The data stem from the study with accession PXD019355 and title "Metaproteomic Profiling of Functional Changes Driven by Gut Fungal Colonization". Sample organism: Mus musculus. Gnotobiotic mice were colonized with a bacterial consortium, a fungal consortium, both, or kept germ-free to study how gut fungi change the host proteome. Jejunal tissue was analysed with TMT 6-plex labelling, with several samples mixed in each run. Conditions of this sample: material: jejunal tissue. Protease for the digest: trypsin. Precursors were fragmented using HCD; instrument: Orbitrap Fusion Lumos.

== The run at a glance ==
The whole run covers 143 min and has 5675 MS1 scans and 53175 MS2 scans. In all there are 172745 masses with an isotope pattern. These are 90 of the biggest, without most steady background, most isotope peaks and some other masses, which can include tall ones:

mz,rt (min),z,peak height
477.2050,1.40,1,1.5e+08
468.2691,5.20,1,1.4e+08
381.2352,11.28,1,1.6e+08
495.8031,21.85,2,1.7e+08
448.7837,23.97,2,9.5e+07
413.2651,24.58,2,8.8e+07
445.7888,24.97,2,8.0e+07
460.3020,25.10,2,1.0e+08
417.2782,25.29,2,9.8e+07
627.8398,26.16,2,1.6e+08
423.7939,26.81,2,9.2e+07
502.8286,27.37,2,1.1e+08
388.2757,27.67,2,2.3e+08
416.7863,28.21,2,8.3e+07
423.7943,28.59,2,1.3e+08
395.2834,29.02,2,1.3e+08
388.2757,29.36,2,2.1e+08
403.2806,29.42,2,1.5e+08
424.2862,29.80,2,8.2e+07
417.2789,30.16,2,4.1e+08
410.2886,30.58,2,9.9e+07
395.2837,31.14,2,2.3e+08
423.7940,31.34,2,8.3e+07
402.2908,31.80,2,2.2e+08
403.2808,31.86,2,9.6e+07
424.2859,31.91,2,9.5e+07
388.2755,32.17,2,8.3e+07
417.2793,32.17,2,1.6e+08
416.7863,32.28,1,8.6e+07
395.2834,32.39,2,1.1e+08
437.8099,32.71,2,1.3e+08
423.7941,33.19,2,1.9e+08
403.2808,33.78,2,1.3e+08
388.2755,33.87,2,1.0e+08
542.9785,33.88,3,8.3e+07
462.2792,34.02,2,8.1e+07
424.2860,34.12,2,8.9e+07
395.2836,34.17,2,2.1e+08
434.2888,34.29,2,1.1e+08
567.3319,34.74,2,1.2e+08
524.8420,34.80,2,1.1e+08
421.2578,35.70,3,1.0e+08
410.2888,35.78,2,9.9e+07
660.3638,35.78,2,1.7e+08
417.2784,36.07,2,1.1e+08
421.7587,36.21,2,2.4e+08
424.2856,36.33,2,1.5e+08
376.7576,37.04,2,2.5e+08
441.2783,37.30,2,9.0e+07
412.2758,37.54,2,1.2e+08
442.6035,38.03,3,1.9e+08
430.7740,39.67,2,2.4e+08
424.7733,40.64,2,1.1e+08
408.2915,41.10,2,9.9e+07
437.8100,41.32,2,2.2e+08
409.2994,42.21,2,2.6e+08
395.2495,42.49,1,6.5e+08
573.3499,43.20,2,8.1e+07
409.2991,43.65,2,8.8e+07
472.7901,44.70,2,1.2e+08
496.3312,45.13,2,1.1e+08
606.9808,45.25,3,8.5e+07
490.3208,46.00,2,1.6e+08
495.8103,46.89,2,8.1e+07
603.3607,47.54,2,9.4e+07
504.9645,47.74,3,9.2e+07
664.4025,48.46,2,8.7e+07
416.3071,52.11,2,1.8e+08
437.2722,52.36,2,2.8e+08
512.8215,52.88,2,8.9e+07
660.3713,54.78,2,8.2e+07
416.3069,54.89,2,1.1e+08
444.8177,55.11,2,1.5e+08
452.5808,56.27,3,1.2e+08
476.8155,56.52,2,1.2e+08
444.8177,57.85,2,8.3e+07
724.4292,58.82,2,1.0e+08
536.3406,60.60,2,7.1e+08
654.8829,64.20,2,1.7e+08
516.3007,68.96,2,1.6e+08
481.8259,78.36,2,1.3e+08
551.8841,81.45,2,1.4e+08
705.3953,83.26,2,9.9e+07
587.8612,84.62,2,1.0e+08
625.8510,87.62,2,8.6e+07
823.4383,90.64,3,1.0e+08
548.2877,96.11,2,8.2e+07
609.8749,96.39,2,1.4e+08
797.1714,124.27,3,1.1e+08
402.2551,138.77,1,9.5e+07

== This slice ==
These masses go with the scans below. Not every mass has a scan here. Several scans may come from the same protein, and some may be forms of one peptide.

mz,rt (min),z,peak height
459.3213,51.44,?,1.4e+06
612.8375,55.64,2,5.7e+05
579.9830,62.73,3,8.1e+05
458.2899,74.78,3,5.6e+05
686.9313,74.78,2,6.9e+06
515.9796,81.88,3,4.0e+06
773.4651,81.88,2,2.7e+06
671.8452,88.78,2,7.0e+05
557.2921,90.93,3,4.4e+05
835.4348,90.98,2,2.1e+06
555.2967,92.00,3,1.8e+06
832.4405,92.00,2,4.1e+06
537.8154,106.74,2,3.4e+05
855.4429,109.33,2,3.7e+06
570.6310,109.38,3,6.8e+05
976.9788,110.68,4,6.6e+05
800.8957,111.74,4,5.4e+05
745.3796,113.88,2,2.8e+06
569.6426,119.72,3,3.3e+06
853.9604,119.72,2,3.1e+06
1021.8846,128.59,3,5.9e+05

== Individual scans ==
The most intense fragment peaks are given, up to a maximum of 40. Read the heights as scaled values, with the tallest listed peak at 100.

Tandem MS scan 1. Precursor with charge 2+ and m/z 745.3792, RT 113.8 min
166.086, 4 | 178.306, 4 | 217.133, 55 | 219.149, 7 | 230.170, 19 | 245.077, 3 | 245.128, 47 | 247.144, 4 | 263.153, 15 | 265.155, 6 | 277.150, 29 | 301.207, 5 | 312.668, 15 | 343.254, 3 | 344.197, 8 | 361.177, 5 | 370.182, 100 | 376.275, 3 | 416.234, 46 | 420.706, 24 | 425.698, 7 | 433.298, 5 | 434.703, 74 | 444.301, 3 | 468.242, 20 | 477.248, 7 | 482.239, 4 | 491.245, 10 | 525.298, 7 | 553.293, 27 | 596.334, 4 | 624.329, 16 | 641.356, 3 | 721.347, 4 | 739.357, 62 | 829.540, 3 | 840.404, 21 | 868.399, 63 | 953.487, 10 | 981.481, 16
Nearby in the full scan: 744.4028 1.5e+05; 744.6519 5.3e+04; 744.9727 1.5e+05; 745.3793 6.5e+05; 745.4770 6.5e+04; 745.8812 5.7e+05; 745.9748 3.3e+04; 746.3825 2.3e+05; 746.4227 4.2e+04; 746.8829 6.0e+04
Proposed peptides: {"(tmt)-ADHADEIPFVF": 0.99}
What each peak is: 166.086 [y1 +F], 265.155 [y2 +V], 301.207 [b1 +(tmt)-A], 416.234 [b2 +D], 553.293 [b3 +H], 624.329 [b4 +A], 739.357 [b5 +D], 370.182 [b5++], 868.399 [b6 +E], 434.703 [b6++], 981.481 [b7 +I], 491.245 [b7++], 247.144 [y2-H2O], 721.347 [b5-H2O], 361.177 [b5-H2O++], 425.698 [b6-H2O++], 482.239 [b7-H2O++], 525.298 [a3], 596.334 [a4], 840.404 [a6], 953.487 [a7], 217.133 [internal PF-CO], 245.077 [internal DE], 245.128 [internal PF], 344.197 [internal PFV], 230.170 [tag ion]

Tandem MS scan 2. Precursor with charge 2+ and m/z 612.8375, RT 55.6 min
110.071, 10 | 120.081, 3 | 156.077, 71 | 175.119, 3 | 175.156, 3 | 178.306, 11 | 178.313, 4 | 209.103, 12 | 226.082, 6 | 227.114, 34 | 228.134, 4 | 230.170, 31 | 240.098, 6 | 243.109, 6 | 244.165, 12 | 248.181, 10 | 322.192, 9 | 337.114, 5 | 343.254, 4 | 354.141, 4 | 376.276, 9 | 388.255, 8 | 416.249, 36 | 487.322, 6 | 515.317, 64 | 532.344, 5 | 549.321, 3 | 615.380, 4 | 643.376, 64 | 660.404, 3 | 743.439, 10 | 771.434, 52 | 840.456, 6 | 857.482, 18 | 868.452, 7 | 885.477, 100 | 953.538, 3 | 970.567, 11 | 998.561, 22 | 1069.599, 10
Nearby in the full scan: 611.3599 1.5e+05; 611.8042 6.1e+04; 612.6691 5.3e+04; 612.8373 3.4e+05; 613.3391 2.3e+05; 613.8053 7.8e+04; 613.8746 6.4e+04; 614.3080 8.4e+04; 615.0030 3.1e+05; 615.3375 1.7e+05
Proposed peptides: {"(tmt)-WVQQNIAH": 0.99}
What each peak is: 156.077 [y1 +H], 227.114 [y2 +A], 416.249 [b1 +(tmt)-W], 515.317 [b2 +V], 643.376 [b3 +Q], 771.434 [b4 +Q], 885.477 [b5 +N], 998.561 [b6 +I], 1069.599 [b7 +A], 209.103 [y2-H2O], 868.452 [b5-NH3], 388.255 [a1], 487.322 [a2], 615.380 [a3], 743.439 [a4], 857.482 [a5], 970.567 [a6], 228.134 [internal VQ], 243.109 [internal QN], 110.071 [immonium H], 230.170 [tag ion]

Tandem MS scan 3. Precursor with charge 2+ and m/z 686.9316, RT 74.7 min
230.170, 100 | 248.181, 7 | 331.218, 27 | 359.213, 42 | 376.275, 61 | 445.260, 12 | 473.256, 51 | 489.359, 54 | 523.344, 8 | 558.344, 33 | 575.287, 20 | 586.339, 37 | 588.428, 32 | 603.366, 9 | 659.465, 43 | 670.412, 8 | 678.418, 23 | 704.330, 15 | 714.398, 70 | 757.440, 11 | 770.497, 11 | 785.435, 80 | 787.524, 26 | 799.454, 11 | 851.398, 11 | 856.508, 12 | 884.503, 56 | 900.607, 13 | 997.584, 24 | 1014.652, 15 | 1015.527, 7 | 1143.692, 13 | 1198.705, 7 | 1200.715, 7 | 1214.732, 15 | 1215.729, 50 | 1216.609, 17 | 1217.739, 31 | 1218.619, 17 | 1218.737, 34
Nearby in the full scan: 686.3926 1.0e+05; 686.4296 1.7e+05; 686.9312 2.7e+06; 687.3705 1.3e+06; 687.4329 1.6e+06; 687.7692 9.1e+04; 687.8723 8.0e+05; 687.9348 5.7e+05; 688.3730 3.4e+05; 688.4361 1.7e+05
Proposed peptides: {"(tmt)-ENLQAVLK(tmt)": 0.99}
What each peak is: 376.275 [y1 +K(tmt)], 489.359 [y2 +L], 588.428 [y3 +V], 659.465 [y4 +A], 787.524 [y5 +Q], 900.607 [y6 +L], 1014.652 [y7 +N], 359.213 [b1 +(tmt)-E], 473.256 [b2 +N], 586.339 [b3 +L], 714.398 [b4 +Q], 785.435 [b5 +A], 884.503 [b6 +V], 997.584 [b7 +L], 770.497 [y5-NH3], 331.218 [a1], 445.260 [a2], 558.344 [a3], 757.440 [a5], 856.508 [a6], 678.418 [precursor-NH3++], 230.170 [tag ion]

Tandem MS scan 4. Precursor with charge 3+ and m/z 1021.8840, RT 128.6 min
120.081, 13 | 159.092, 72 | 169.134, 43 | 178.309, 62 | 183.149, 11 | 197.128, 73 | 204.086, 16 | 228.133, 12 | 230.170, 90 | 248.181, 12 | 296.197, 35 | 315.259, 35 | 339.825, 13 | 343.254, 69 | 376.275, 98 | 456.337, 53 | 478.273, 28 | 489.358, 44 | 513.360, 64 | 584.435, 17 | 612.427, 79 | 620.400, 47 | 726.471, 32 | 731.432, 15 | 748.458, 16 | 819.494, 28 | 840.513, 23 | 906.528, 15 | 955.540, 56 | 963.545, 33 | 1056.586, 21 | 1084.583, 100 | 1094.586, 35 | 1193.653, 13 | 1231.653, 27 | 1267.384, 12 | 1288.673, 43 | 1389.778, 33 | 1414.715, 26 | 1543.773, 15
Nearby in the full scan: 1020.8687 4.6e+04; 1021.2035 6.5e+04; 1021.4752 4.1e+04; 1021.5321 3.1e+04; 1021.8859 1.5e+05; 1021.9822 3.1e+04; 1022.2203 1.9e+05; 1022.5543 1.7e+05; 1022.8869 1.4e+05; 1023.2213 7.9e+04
Proposed peptides: {"(tmt)-IIGVNNDEFGWSIPVVMGSAQMIK(tmt)": 0.99}
What each peak is: 376.275 [y1 +K(tmt)], 489.358 [y2 +I], 620.400 [y3 +M], 748.458 [y4 +Q], 819.494 [y5 +A], 906.528 [y6 +S], 963.545 [y7 +G], 1094.586 [y8 +M], 1193.653 [y9 +V], 1389.778 [y11 +PV], 343.254 [b1 +(tmt)-I], 456.337 [b2 +I], 513.360 [b3 +G], 612.427 [b4 +V], 726.471 [b5 +N], 840.513 [b6 +N], 955.540 [b7 +D], 1084.583 [b8 +E], 1231.653 [b9 +F], 1288.673 [b10 +G], 731.432 [y4-NH3], 1543.773 [b12-H2O], 315.259 [a1], 584.435 [a4], 1056.586 [a8], 169.134 [internal PV-CO], 197.128 [internal PV], 296.197 [internal PVV], 120.081 [immonium F], 159.092 [immonium W], 230.170 [tag ion]

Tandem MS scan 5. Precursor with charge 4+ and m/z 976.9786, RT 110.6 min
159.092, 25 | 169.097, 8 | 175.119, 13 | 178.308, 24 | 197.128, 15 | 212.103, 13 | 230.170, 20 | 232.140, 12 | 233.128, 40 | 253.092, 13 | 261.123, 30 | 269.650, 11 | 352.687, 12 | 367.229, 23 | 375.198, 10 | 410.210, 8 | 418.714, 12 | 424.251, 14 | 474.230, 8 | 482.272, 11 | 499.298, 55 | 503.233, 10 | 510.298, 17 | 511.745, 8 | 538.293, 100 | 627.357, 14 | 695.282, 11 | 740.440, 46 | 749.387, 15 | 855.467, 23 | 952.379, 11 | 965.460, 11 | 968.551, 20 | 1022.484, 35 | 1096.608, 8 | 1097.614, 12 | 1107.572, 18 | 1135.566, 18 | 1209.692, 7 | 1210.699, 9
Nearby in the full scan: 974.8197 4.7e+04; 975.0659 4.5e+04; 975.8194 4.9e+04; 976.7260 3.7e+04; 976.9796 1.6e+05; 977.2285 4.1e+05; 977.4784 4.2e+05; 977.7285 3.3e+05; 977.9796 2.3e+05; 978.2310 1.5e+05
Proposed peptides: {"(tmt)-HGNPNSEGLPYWPVMDHDEQYLQLDIQPAVGR": 0.99}
What each peak is: 175.119 [y1 +R], 232.140 [y2 +G], 499.298 [y5 +PAV], 627.357 [y6 +Q], 740.440 [y7 +I], 855.467 [y8 +D], 968.551 [y9 +L], 1096.608 [y10 +Q], 1209.692 [y11 +L], 367.229 [b1 +(tmt)-H], 424.251 [b2 +G], 538.293 [b3 +N], 269.650 [b3++], 749.387 [b5 +PN], 375.198 [b5++], 418.714 [b6++ +S], 965.460 [b7 +E], 1022.484 [b8 +G], 511.745 [b8++], 1135.566 [b9 +L], 482.272 [y5-NH3], 474.230 [b7-H2O++], 503.233 [b8-NH3++], 510.298 [a3], 1107.572 [a9], 169.097 [internal PA], 197.128 [internal PV], 212.103 [internal NP], 233.128 [internal PY-CO], 253.092 [internal DH], 261.123 [internal PY], 695.282 [internal PVMDHD], 159.092 [immonium W], 230.170 [tag ion], 1210.699 [y11 isotope]

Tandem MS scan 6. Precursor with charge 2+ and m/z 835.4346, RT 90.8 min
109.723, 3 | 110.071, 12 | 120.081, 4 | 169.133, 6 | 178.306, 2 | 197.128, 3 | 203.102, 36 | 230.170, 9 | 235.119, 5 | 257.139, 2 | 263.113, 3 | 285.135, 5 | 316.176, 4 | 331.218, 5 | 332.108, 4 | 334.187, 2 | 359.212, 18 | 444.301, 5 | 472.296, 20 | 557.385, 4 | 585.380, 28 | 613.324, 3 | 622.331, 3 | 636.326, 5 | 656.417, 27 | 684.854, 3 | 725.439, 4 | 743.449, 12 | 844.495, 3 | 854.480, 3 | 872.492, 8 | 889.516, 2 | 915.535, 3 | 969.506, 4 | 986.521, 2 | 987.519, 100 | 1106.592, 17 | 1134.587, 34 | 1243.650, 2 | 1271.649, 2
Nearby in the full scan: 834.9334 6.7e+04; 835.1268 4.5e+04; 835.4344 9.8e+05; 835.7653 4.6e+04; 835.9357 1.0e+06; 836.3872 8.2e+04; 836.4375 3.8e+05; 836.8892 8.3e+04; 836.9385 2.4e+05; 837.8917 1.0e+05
Proposed peptides: {"(tmt)-ELLASEDFHPVPS": 0.99}
What each peak is: 203.102 [y2 +PS], 359.212 [b1 +(tmt)-E], 472.296 [b2 +L], 585.380 [b3 +L], 656.417 [b4 +A], 743.449 [b5 +S], 872.492 [b6 +E], 987.519 [b7 +D], 1134.587 [b8 +F], 1271.649 [b9 +H], 636.326 [b9++], 684.854 [b10++ +P], 725.439 [b5-H2O], 854.480 [b6-H2O], 969.506 [b7-H2O], 331.218 [a1], 444.301 [a2], 557.385 [a3], 844.495 [a6], 1106.592 [a8], 1243.650 [a9], 169.133 [internal PV-CO], 197.128 [internal PV], 235.119 [internal HP], 257.139 [internal FH-CO], 285.135 [internal FH], 332.108 [internal SED], 334.187 [internal HPV], 110.071 [immonium H], 120.081 [immonium F], 230.170 [tag ion]

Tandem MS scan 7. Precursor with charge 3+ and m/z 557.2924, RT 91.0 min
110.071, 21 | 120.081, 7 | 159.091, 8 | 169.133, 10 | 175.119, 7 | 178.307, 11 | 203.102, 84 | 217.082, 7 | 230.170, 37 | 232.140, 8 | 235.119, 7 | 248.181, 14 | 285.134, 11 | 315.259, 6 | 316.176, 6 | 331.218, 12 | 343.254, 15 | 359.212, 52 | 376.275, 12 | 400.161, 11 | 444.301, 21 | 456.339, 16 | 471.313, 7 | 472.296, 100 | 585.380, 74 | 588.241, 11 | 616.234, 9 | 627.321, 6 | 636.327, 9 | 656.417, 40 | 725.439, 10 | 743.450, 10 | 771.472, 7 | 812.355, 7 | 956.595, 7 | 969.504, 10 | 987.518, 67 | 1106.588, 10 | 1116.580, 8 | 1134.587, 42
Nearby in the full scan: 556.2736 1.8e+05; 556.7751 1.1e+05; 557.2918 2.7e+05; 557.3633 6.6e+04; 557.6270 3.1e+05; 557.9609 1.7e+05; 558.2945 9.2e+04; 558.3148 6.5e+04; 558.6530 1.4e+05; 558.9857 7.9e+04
The same neutral mass as scan 6, at another charge and at about the same time. The peaks in common include scan 6's b2, b3, b4, b5, b7, b8, b9++ and y2.
Proposed peptides: {"(tmt)-ELLASEDFHPVPS": 0.99}
What each peak is: 203.102 [y2 +PS], 359.212 [b1 +(tmt)-E], 472.296 [b2 +L], 585.380 [b3 +L], 656.417 [b4 +A], 743.450 [b5 +S], 987.518 [b7 +ED], 1134.587 [b8 +F], 636.327 [b9++ +H], 725.439 [b5-H2O], 969.504 [b7-H2O], 1116.580 [b8-H2O], 627.321 [b9-H2O++], 331.218 [a1], 444.301 [a2], 1106.588 [a8], 217.082 [internal SE], 235.119 [internal HP], 285.134 [internal FH], 400.161 [internal DFH], 110.071 [immonium H], 120.081 [immonium F], 230.170 [tag ion]

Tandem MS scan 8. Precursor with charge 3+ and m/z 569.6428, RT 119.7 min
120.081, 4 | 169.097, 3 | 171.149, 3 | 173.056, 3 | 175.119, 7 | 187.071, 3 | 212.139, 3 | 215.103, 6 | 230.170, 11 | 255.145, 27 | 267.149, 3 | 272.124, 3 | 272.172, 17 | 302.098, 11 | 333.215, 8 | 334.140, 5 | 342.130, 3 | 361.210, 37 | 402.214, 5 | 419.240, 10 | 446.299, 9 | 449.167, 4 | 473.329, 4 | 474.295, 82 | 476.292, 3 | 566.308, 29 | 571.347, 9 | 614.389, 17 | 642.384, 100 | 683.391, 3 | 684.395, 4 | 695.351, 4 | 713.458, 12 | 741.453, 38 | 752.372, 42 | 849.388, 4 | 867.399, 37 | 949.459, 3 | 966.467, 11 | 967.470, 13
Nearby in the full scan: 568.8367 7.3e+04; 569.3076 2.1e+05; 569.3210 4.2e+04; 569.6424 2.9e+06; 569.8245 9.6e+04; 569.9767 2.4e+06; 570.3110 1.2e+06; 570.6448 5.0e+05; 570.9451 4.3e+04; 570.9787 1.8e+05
Proposed peptides: {"(tmt)-MIPAVVDGEFFPR": 0.99}
What each peak is: 175.119 [y1 +R], 272.172 [y2 +P], 419.240 [y3 +F], 566.308 [y4 +F], 695.351 [y5 +E], 752.372 [y6 +G], 867.399 [y7 +D], 966.467 [y8 +V], 361.210 [b1 +(tmt)-M], 474.295 [b2 +I], 571.347 [b3 +P], 642.384 [b4 +A], 741.453 [b5 +V], 255.145 [y2-NH3], 402.214 [y3-NH3], 849.388 [y7-H2O], 333.215 [a1], 446.299 [a2], 614.389 [a4], 713.458 [a5], 169.097 [internal PA], 173.056 [internal DG], 187.071 [internal GE], 215.103 [internal VD], 272.124 [internal VDG], 302.098 [internal DGE], 334.140 [internal GEF], 449.167 [internal DGEF], 120.081 [immonium F], 230.170 [tag ion], 967.470 [y8 isotope]

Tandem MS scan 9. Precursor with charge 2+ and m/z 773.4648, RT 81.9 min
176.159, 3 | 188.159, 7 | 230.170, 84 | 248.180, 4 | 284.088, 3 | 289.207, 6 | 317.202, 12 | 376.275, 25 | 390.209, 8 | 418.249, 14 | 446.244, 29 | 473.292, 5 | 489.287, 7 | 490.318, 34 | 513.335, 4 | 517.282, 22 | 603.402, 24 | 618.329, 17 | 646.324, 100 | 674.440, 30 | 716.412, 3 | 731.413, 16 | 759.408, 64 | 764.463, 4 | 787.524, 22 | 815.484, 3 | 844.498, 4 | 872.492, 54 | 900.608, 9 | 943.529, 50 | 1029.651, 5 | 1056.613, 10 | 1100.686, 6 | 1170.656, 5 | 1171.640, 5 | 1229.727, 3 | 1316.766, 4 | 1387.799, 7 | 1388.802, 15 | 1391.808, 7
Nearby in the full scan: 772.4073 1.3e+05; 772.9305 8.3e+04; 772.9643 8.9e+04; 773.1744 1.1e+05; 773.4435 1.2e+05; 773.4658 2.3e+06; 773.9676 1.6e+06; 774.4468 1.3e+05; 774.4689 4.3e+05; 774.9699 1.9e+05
Proposed peptides: {"(tmt)-SEAEILAINK(tmt)": 0.99}
What each peak is: 376.275 [y1 +K(tmt)], 490.318 [y2 +N], 603.402 [y3 +I], 674.440 [y4 +A], 787.524 [y5 +L], 900.608 [y6 +I], 1029.651 [y7 +E], 1100.686 [y8 +A], 1229.727 [y9 +E], 317.202 [b1 +(tmt)-S], 446.244 [b2 +E], 517.282 [b3 +A], 646.324 [b4 +E], 759.408 [b5 +I], 872.492 [b6 +L], 943.529 [b7 +A], 1056.613 [b8 +I], 1170.656 [b9 +N], 473.292 [y2-NH3], 289.207 [a1], 418.249 [a2], 489.287 [a3], 618.329 [a4], 731.413 [a5], 844.498 [a6], 764.463 [precursor-H2O++], 230.170 [tag ion]

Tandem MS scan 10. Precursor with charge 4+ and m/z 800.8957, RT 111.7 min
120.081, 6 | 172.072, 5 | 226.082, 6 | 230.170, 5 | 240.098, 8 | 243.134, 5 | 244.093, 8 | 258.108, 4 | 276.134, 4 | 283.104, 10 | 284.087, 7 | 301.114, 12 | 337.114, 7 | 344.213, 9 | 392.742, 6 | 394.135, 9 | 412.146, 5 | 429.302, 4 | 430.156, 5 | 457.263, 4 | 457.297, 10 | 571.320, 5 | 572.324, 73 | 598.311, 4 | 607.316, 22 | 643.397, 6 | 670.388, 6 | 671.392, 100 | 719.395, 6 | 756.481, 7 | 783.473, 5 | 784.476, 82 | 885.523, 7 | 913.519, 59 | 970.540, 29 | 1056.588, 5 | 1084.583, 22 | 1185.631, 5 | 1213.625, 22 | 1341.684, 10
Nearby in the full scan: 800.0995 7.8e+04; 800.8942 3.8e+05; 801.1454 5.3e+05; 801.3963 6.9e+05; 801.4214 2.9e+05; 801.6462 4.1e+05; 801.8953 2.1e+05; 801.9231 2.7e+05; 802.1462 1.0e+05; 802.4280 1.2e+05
Proposed peptides: {"(tmt)-DGTAHPAMC(cam)LQNLDMLNEAGLPDMK(tmt)": 0.60}
What each peak is: 719.395 [y4], 1185.631 [y9-H2O], 230.170 [tag ion]

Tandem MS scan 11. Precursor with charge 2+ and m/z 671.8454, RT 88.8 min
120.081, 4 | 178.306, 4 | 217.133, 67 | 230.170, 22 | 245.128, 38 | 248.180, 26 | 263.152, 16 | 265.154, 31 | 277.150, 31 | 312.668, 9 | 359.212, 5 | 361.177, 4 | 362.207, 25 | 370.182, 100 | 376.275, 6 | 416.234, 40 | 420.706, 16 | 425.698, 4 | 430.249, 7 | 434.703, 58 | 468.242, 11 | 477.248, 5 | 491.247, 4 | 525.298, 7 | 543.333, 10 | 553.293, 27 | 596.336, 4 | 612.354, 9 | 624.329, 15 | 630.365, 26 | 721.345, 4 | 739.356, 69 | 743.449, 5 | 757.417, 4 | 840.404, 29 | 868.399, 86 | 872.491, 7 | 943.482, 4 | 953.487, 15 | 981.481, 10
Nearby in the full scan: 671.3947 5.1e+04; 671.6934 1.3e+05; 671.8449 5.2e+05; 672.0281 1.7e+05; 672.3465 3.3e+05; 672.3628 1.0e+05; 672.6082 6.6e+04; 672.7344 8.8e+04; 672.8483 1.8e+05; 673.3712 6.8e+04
Against scan 1, the neutral mass is about 147.07 Da lighter. Shared peaks include scan 1's b3, b4, b5, b5++, b6, b6++, b7 and b7++.
Proposed peptides: {"(tmt)-ADHADEIPFV": 0.99}
What each peak is: 265.154 [y2 +FV], 362.207 [y3 +P], 416.234 [b2 +(tmt)-AD], 553.293 [b3 +H], 624.329 [b4 +A], 739.356 [b5 +D], 370.182 [b5++], 868.399 [b6 +E], 434.703 [b6++], 981.481 [b7 +I], 491.247 [b7++], 721.345 [b5-H2O], 361.177 [b5-H2O++], 425.698 [b6-H2O++], 525.298 [a3], 596.336 [a4], 840.404 [a6], 953.487 [a7], 217.133 [internal PF-CO], 245.128 [internal PF], 120.081 [immonium F], 230.170 [tag ion]

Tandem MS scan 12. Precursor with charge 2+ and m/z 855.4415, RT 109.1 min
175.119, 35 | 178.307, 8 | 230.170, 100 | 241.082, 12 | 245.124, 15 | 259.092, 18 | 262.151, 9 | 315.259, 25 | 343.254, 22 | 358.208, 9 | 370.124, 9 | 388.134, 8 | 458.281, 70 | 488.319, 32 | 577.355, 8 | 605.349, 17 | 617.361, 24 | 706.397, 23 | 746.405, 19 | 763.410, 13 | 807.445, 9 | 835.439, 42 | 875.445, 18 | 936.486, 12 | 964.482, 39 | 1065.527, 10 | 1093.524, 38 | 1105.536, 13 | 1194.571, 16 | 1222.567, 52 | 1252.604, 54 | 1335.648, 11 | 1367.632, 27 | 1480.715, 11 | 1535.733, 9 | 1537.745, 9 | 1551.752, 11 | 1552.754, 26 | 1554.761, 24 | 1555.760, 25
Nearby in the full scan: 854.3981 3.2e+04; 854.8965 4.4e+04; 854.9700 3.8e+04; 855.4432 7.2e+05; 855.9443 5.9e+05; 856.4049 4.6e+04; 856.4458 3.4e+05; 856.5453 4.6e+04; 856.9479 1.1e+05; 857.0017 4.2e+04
Proposed peptides: {"(tmt)-LDFTEEEELLSR": 0.99}
What each peak is: 175.119 [y1 +R], 262.151 [y2 +S], 488.319 [y4 +LL], 617.361 [y5 +E], 746.405 [y6 +E], 875.445 [y7 +E], 1105.536 [y9 +TE], 1252.604 [y10 +F], 1367.632 [y11 +D], 343.254 [b1 +(tmt)-L], 458.281 [b2 +D], 605.349 [b3 +F], 706.397 [b4 +T], 835.439 [b5 +E], 964.482 [b6 +E], 1093.524 [b7 +E], 1222.567 [b8 +E], 1335.648 [b9 +L], 245.124 [y2-NH3], 358.208 [y3-NH3], 315.259 [a1], 577.355 [a3], 807.445 [a5], 936.486 [a6], 1065.527 [a7], 1194.571 [a8], 241.082 [internal EE-H2O], 259.092 [internal EE], 370.124 [internal EEE-H2O], 388.134 [internal EEE], 230.170 [tag ion]

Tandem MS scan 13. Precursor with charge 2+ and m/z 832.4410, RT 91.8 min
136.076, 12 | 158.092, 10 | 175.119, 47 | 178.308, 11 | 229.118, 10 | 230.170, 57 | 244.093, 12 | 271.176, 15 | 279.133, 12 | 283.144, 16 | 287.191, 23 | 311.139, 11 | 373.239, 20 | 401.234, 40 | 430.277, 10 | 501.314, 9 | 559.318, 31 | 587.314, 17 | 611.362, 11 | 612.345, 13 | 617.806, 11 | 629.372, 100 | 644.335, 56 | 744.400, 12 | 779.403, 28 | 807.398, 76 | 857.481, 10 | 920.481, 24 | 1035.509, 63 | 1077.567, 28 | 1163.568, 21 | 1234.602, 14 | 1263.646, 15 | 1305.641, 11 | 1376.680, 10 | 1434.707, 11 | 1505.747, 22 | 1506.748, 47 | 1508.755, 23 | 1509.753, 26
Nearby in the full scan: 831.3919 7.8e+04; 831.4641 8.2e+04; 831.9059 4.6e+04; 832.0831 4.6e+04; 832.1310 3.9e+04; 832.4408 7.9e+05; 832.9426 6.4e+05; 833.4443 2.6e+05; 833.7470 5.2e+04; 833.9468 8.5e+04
Proposed peptides: {"(tmt)-GNWGYLDQAAALR": 0.99}
What each peak is: 175.119 [y1 +R], 430.277 [y4 +AAL], 501.314 [y5 +A], 629.372 [y6 +Q], 744.400 [y7 +D], 857.481 [y8 +L], 1077.567 [y10 +GY], 1263.646 [y11 +W], 287.191 [b1 +(tmt)-G], 401.234 [b2 +N], 587.314 [b3 +W], 644.335 [b4 +G], 807.398 [b5 +Y], 920.481 [b6 +L], 1035.509 [b7 +D], 1163.568 [b8 +Q], 1234.602 [b9 +A], 1305.641 [b10 +A], 1376.680 [b11 +A], 158.092 [y1-NH3], 271.176 [y2-NH3], 612.345 [y6-NH3], 373.239 [a2], 559.318 [a3], 779.403 [a5], 229.118 [internal LD], 244.093 [internal DQ], 136.076 [immonium Y], 230.170 [tag ion]

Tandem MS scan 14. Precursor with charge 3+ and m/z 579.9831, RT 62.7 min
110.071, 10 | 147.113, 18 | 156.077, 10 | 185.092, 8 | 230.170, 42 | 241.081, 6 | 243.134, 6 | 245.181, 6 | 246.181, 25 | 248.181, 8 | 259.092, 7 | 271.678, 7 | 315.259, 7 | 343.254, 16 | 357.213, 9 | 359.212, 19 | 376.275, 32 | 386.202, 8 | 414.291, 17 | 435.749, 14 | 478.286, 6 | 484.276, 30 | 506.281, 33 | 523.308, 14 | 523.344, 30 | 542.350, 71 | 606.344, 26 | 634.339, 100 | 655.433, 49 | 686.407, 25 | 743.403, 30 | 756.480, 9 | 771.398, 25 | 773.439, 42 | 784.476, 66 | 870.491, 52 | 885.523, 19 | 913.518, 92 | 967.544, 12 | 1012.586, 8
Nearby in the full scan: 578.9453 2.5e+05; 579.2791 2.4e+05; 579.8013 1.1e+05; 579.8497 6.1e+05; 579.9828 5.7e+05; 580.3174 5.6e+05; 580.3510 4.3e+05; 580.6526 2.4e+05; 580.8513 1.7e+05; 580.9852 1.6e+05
Proposed peptides: {"(tmt)-EFQHPPSYFK(tmt)": 0.99}
What each peak is: 376.275 [y1 +K(tmt)], 523.344 [y2 +F], 686.407 [y3 +Y], 773.439 [y4 +S], 870.491 [y5 +P], 435.749 [y5++], 967.544 [y6 +P], 484.276 [y6++], 359.212 [b1 +(tmt)-E], 506.281 [b2 +F], 634.339 [b3 +Q], 771.398 [b4 +H], 386.202 [b4++], 478.286 [a2], 606.344 [a3], 743.403 [a4], 185.092 [internal PS], 110.071 [immonium H], 230.170 [tag ion]

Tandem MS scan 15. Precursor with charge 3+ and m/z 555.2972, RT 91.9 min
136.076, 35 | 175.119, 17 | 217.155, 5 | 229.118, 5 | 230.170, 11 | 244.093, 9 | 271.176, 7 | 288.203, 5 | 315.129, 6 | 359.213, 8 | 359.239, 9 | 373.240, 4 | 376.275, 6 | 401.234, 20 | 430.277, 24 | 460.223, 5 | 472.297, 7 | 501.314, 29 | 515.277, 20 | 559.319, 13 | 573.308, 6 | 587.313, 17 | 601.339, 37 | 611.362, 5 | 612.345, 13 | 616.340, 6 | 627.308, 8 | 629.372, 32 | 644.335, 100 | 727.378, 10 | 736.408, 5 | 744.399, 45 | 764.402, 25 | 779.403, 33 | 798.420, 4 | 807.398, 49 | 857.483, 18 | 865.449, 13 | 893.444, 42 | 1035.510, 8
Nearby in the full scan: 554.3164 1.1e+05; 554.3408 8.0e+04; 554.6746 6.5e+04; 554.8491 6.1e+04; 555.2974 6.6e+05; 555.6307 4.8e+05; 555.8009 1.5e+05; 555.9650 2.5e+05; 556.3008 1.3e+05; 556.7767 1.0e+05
The same neutral mass as scan 13, in a different charge state and at about the same time. Recurring here: scan 13's b5, b7, y1, y4, y5, y6, y7 and y8.
Proposed peptides: {"(tmt)-GNWGYLDQAAALR": 0.99}
What each peak is: 175.119 [y1 +R], 288.203 [y2 +L], 359.239 [y3 +A], 430.277 [y4 +A], 501.314 [y5 +A], 629.372 [y6 +Q], 744.399 [y7 +D], 857.483 [y8 +L], 401.234 [b2 +(tmt)-GN], 587.313 [b3 +W], 644.335 [b4 +G], 807.398 [b5 +Y], 1035.510 [b7 +LD], 271.176 [y2-NH3], 612.345 [y6-NH3], 727.378 [y7-NH3], 627.308 [b4-NH3], 373.240 [a2], 559.319 [a3], 616.340 [a4], 779.403 [a5], 229.118 [internal LD], 244.093 [internal DQ], 315.129 [internal DQA], 136.076 [immonium Y], 230.170 [tag ion]

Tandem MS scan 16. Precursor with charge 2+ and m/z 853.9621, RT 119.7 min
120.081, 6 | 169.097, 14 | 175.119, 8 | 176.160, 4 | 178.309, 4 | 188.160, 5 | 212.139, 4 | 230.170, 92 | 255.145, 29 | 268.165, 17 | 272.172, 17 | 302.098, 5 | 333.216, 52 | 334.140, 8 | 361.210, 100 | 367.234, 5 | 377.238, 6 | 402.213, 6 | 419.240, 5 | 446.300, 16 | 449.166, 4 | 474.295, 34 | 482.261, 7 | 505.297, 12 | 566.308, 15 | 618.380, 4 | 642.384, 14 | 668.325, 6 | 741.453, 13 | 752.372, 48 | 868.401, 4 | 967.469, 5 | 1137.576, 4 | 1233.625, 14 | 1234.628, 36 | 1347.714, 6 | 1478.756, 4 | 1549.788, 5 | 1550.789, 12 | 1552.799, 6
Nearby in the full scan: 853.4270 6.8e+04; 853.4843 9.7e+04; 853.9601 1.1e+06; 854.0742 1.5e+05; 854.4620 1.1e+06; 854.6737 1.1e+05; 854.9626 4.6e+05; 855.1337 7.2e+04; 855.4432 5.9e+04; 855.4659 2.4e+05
The same neutral mass as scan 8, at another charge and at about the same time. The peaks in common include that scan's b2, b4, b5, y1, y2, y3, y4 and y6.
Proposed peptides: {"(tmt)-MIPAVVDGEFFPR": 0.99}
What each peak is: 175.119 [y1 +R], 272.172 [y2 +P], 419.240 [y3 +F], 566.308 [y4 +F], 752.372 [y6 +GE], 1233.625 [y11], 361.210 [b1 +(tmt)-M], 474.295 [b2 +I], 642.384 [b4 +PA], 741.453 [b5 +V], 255.145 [y2-NH3], 402.213 [y3-NH3], 333.216 [a1], 446.300 [a2], 169.097 [internal PA], 268.165 [internal PAV], 302.098 [internal DGE], 334.140 [internal GEF], 367.234 [internal PAVV], 449.166 [internal DGEF], 482.261 [internal PAVVD], 120.081 [immonium F], 230.170 [tag ion]

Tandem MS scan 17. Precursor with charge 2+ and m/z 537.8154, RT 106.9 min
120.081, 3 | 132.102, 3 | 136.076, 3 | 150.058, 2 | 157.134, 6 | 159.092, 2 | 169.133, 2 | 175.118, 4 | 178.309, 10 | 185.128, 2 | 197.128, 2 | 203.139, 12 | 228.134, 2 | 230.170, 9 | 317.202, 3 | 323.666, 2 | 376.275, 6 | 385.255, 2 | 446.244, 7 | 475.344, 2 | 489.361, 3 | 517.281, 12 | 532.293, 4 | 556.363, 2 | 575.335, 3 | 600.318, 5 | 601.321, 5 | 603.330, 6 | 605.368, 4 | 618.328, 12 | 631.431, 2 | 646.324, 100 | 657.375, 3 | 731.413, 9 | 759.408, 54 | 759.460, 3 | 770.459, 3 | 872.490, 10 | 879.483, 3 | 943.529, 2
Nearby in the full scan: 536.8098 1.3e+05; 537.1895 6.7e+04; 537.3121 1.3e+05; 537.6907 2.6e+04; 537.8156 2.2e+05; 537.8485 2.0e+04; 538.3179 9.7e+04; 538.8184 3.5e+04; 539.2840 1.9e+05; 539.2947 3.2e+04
Compared with scan 9, this peptide measures about 471.30 Da lighter. The peaks in common include scan 9's b1, b2, b3, b4, b5, b6 and b7. Moved by the same mass: that scan's y3 to 132.102 (y1 here), y4 to 203.139 (y2 here).
Proposed peptides: {"(tmt)-SEAEILAI": 0.99}
What each peak is: 132.102 [y1 +I], 203.139 [y2 +A], 317.202 [b1 +(tmt)-S], 446.244 [b2 +E], 517.281 [b3 +A], 646.324 [b4 +E], 759.408 [b5 +I], 872.490 [b6 +L], 943.529 [b7 +A], 185.128 [y2-H2O], 618.328 [a4], 731.413 [a5], 230.170 [tag ion]

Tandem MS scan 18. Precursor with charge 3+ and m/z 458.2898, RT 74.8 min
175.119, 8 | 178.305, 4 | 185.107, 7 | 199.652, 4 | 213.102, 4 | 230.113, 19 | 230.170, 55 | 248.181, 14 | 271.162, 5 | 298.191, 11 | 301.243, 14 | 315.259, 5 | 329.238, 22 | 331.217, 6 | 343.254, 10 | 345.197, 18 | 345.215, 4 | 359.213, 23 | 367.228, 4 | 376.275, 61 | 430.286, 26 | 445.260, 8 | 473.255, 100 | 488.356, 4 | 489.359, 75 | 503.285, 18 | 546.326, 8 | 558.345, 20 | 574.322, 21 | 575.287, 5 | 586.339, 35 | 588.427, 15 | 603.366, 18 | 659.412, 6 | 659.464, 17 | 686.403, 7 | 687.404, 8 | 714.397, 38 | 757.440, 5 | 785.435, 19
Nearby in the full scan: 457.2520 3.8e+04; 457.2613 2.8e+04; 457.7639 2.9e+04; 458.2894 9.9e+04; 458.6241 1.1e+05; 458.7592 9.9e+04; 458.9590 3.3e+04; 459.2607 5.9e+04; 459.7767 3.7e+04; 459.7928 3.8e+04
The same neutral mass as scan 3, at another charge and at about the same time. Recurring here: that scan's b2, b3, b4, b5, y1, y2, y3 and y4.
Proposed peptides: {"(tmt)-ENLQAVLK(tmt)": 0.99}
What each peak is: 376.275 [y1 +K(tmt)], 489.359 [y2 +L], 588.427 [y3 +V], 659.464 [y4 +A], 359.213 [b1 +(tmt)-E], 473.255 [b2 +N], 586.339 [b3 +L], 714.397 [b4 +Q], 785.435 [b5 +A], 331.217 [a1], 445.260 [a2], 558.345 [a3], 686.403 [a4], 757.440 [a5], 230.170 [tag ion]

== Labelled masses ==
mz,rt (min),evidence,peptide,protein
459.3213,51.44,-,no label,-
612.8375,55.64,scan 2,(tmt)-WVQQNIAH,Ces2c
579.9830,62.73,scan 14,(tmt)-EFQHPPSYFK(tmt),Ces2c
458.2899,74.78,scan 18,(tmt)-ENLQAVLK(tmt),Ces2c
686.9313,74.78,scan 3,(tmt)-ENLQAVLK(tmt),Ces2c
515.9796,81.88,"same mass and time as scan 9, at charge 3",(tmt)-SEAEILAINK(tmt),Ces2c
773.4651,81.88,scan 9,(tmt)-SEAEILAINK(tmt),Ces2c
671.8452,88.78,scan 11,(tmt)-ADHADEIPFV,Ces2c
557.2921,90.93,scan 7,(tmt)-ELLASEDFHPVPS,Ces2c
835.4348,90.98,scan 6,(tmt)-ELLASEDFHPVPS,Ces2c
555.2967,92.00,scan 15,(tmt)-GNWGYLDQAAALR,Ces2c
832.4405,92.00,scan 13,(tmt)-GNWGYLDQAAALR,Ces2c
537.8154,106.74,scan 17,(tmt)-SEAEILAI,Ces2c
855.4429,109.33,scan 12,(tmt)-LDFTEEEELLSR,Ces2c
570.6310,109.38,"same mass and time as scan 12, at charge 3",(tmt)-LDFTEEEELLSR,Ces2c
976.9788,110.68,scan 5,(tmt)-HGNPNSEGLPYWPVMDHDEQYLQLDIQPAVGR,Ces2c
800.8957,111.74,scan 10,(tmt)-DGTAHPAMC(cam)LQNLDMLNEAGLPDMK(tmt) (uncertain),"Ces2c, if the peptide is right"
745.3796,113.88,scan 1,(tmt)-ADHADEIPFVF,Ces2c
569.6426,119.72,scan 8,(tmt)-MIPAVVDGEFFPR,Ces2c
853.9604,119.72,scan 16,(tmt)-MIPAVVDGEFFPR,Ces2c
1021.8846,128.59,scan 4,(tmt)-IIGVNNDEFGWSIPVVMGSAQMIK(tmt),Ces2c

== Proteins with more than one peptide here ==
- Scans 1, 2, 3, 4, 5, 6, 7, 8, 9, 11, 12, 13, 14, 15, 16, 17 and 18: 13 peptides of Acylcarnitine hydrolase (Ces2c, Q91WG0). These scans cover residues 196-216, 298-307, 311-323, 327-363, 368-375, 439-448, 457-467, 476-487 and 499-530 of its 561 residues. Scan 10 may belong here too.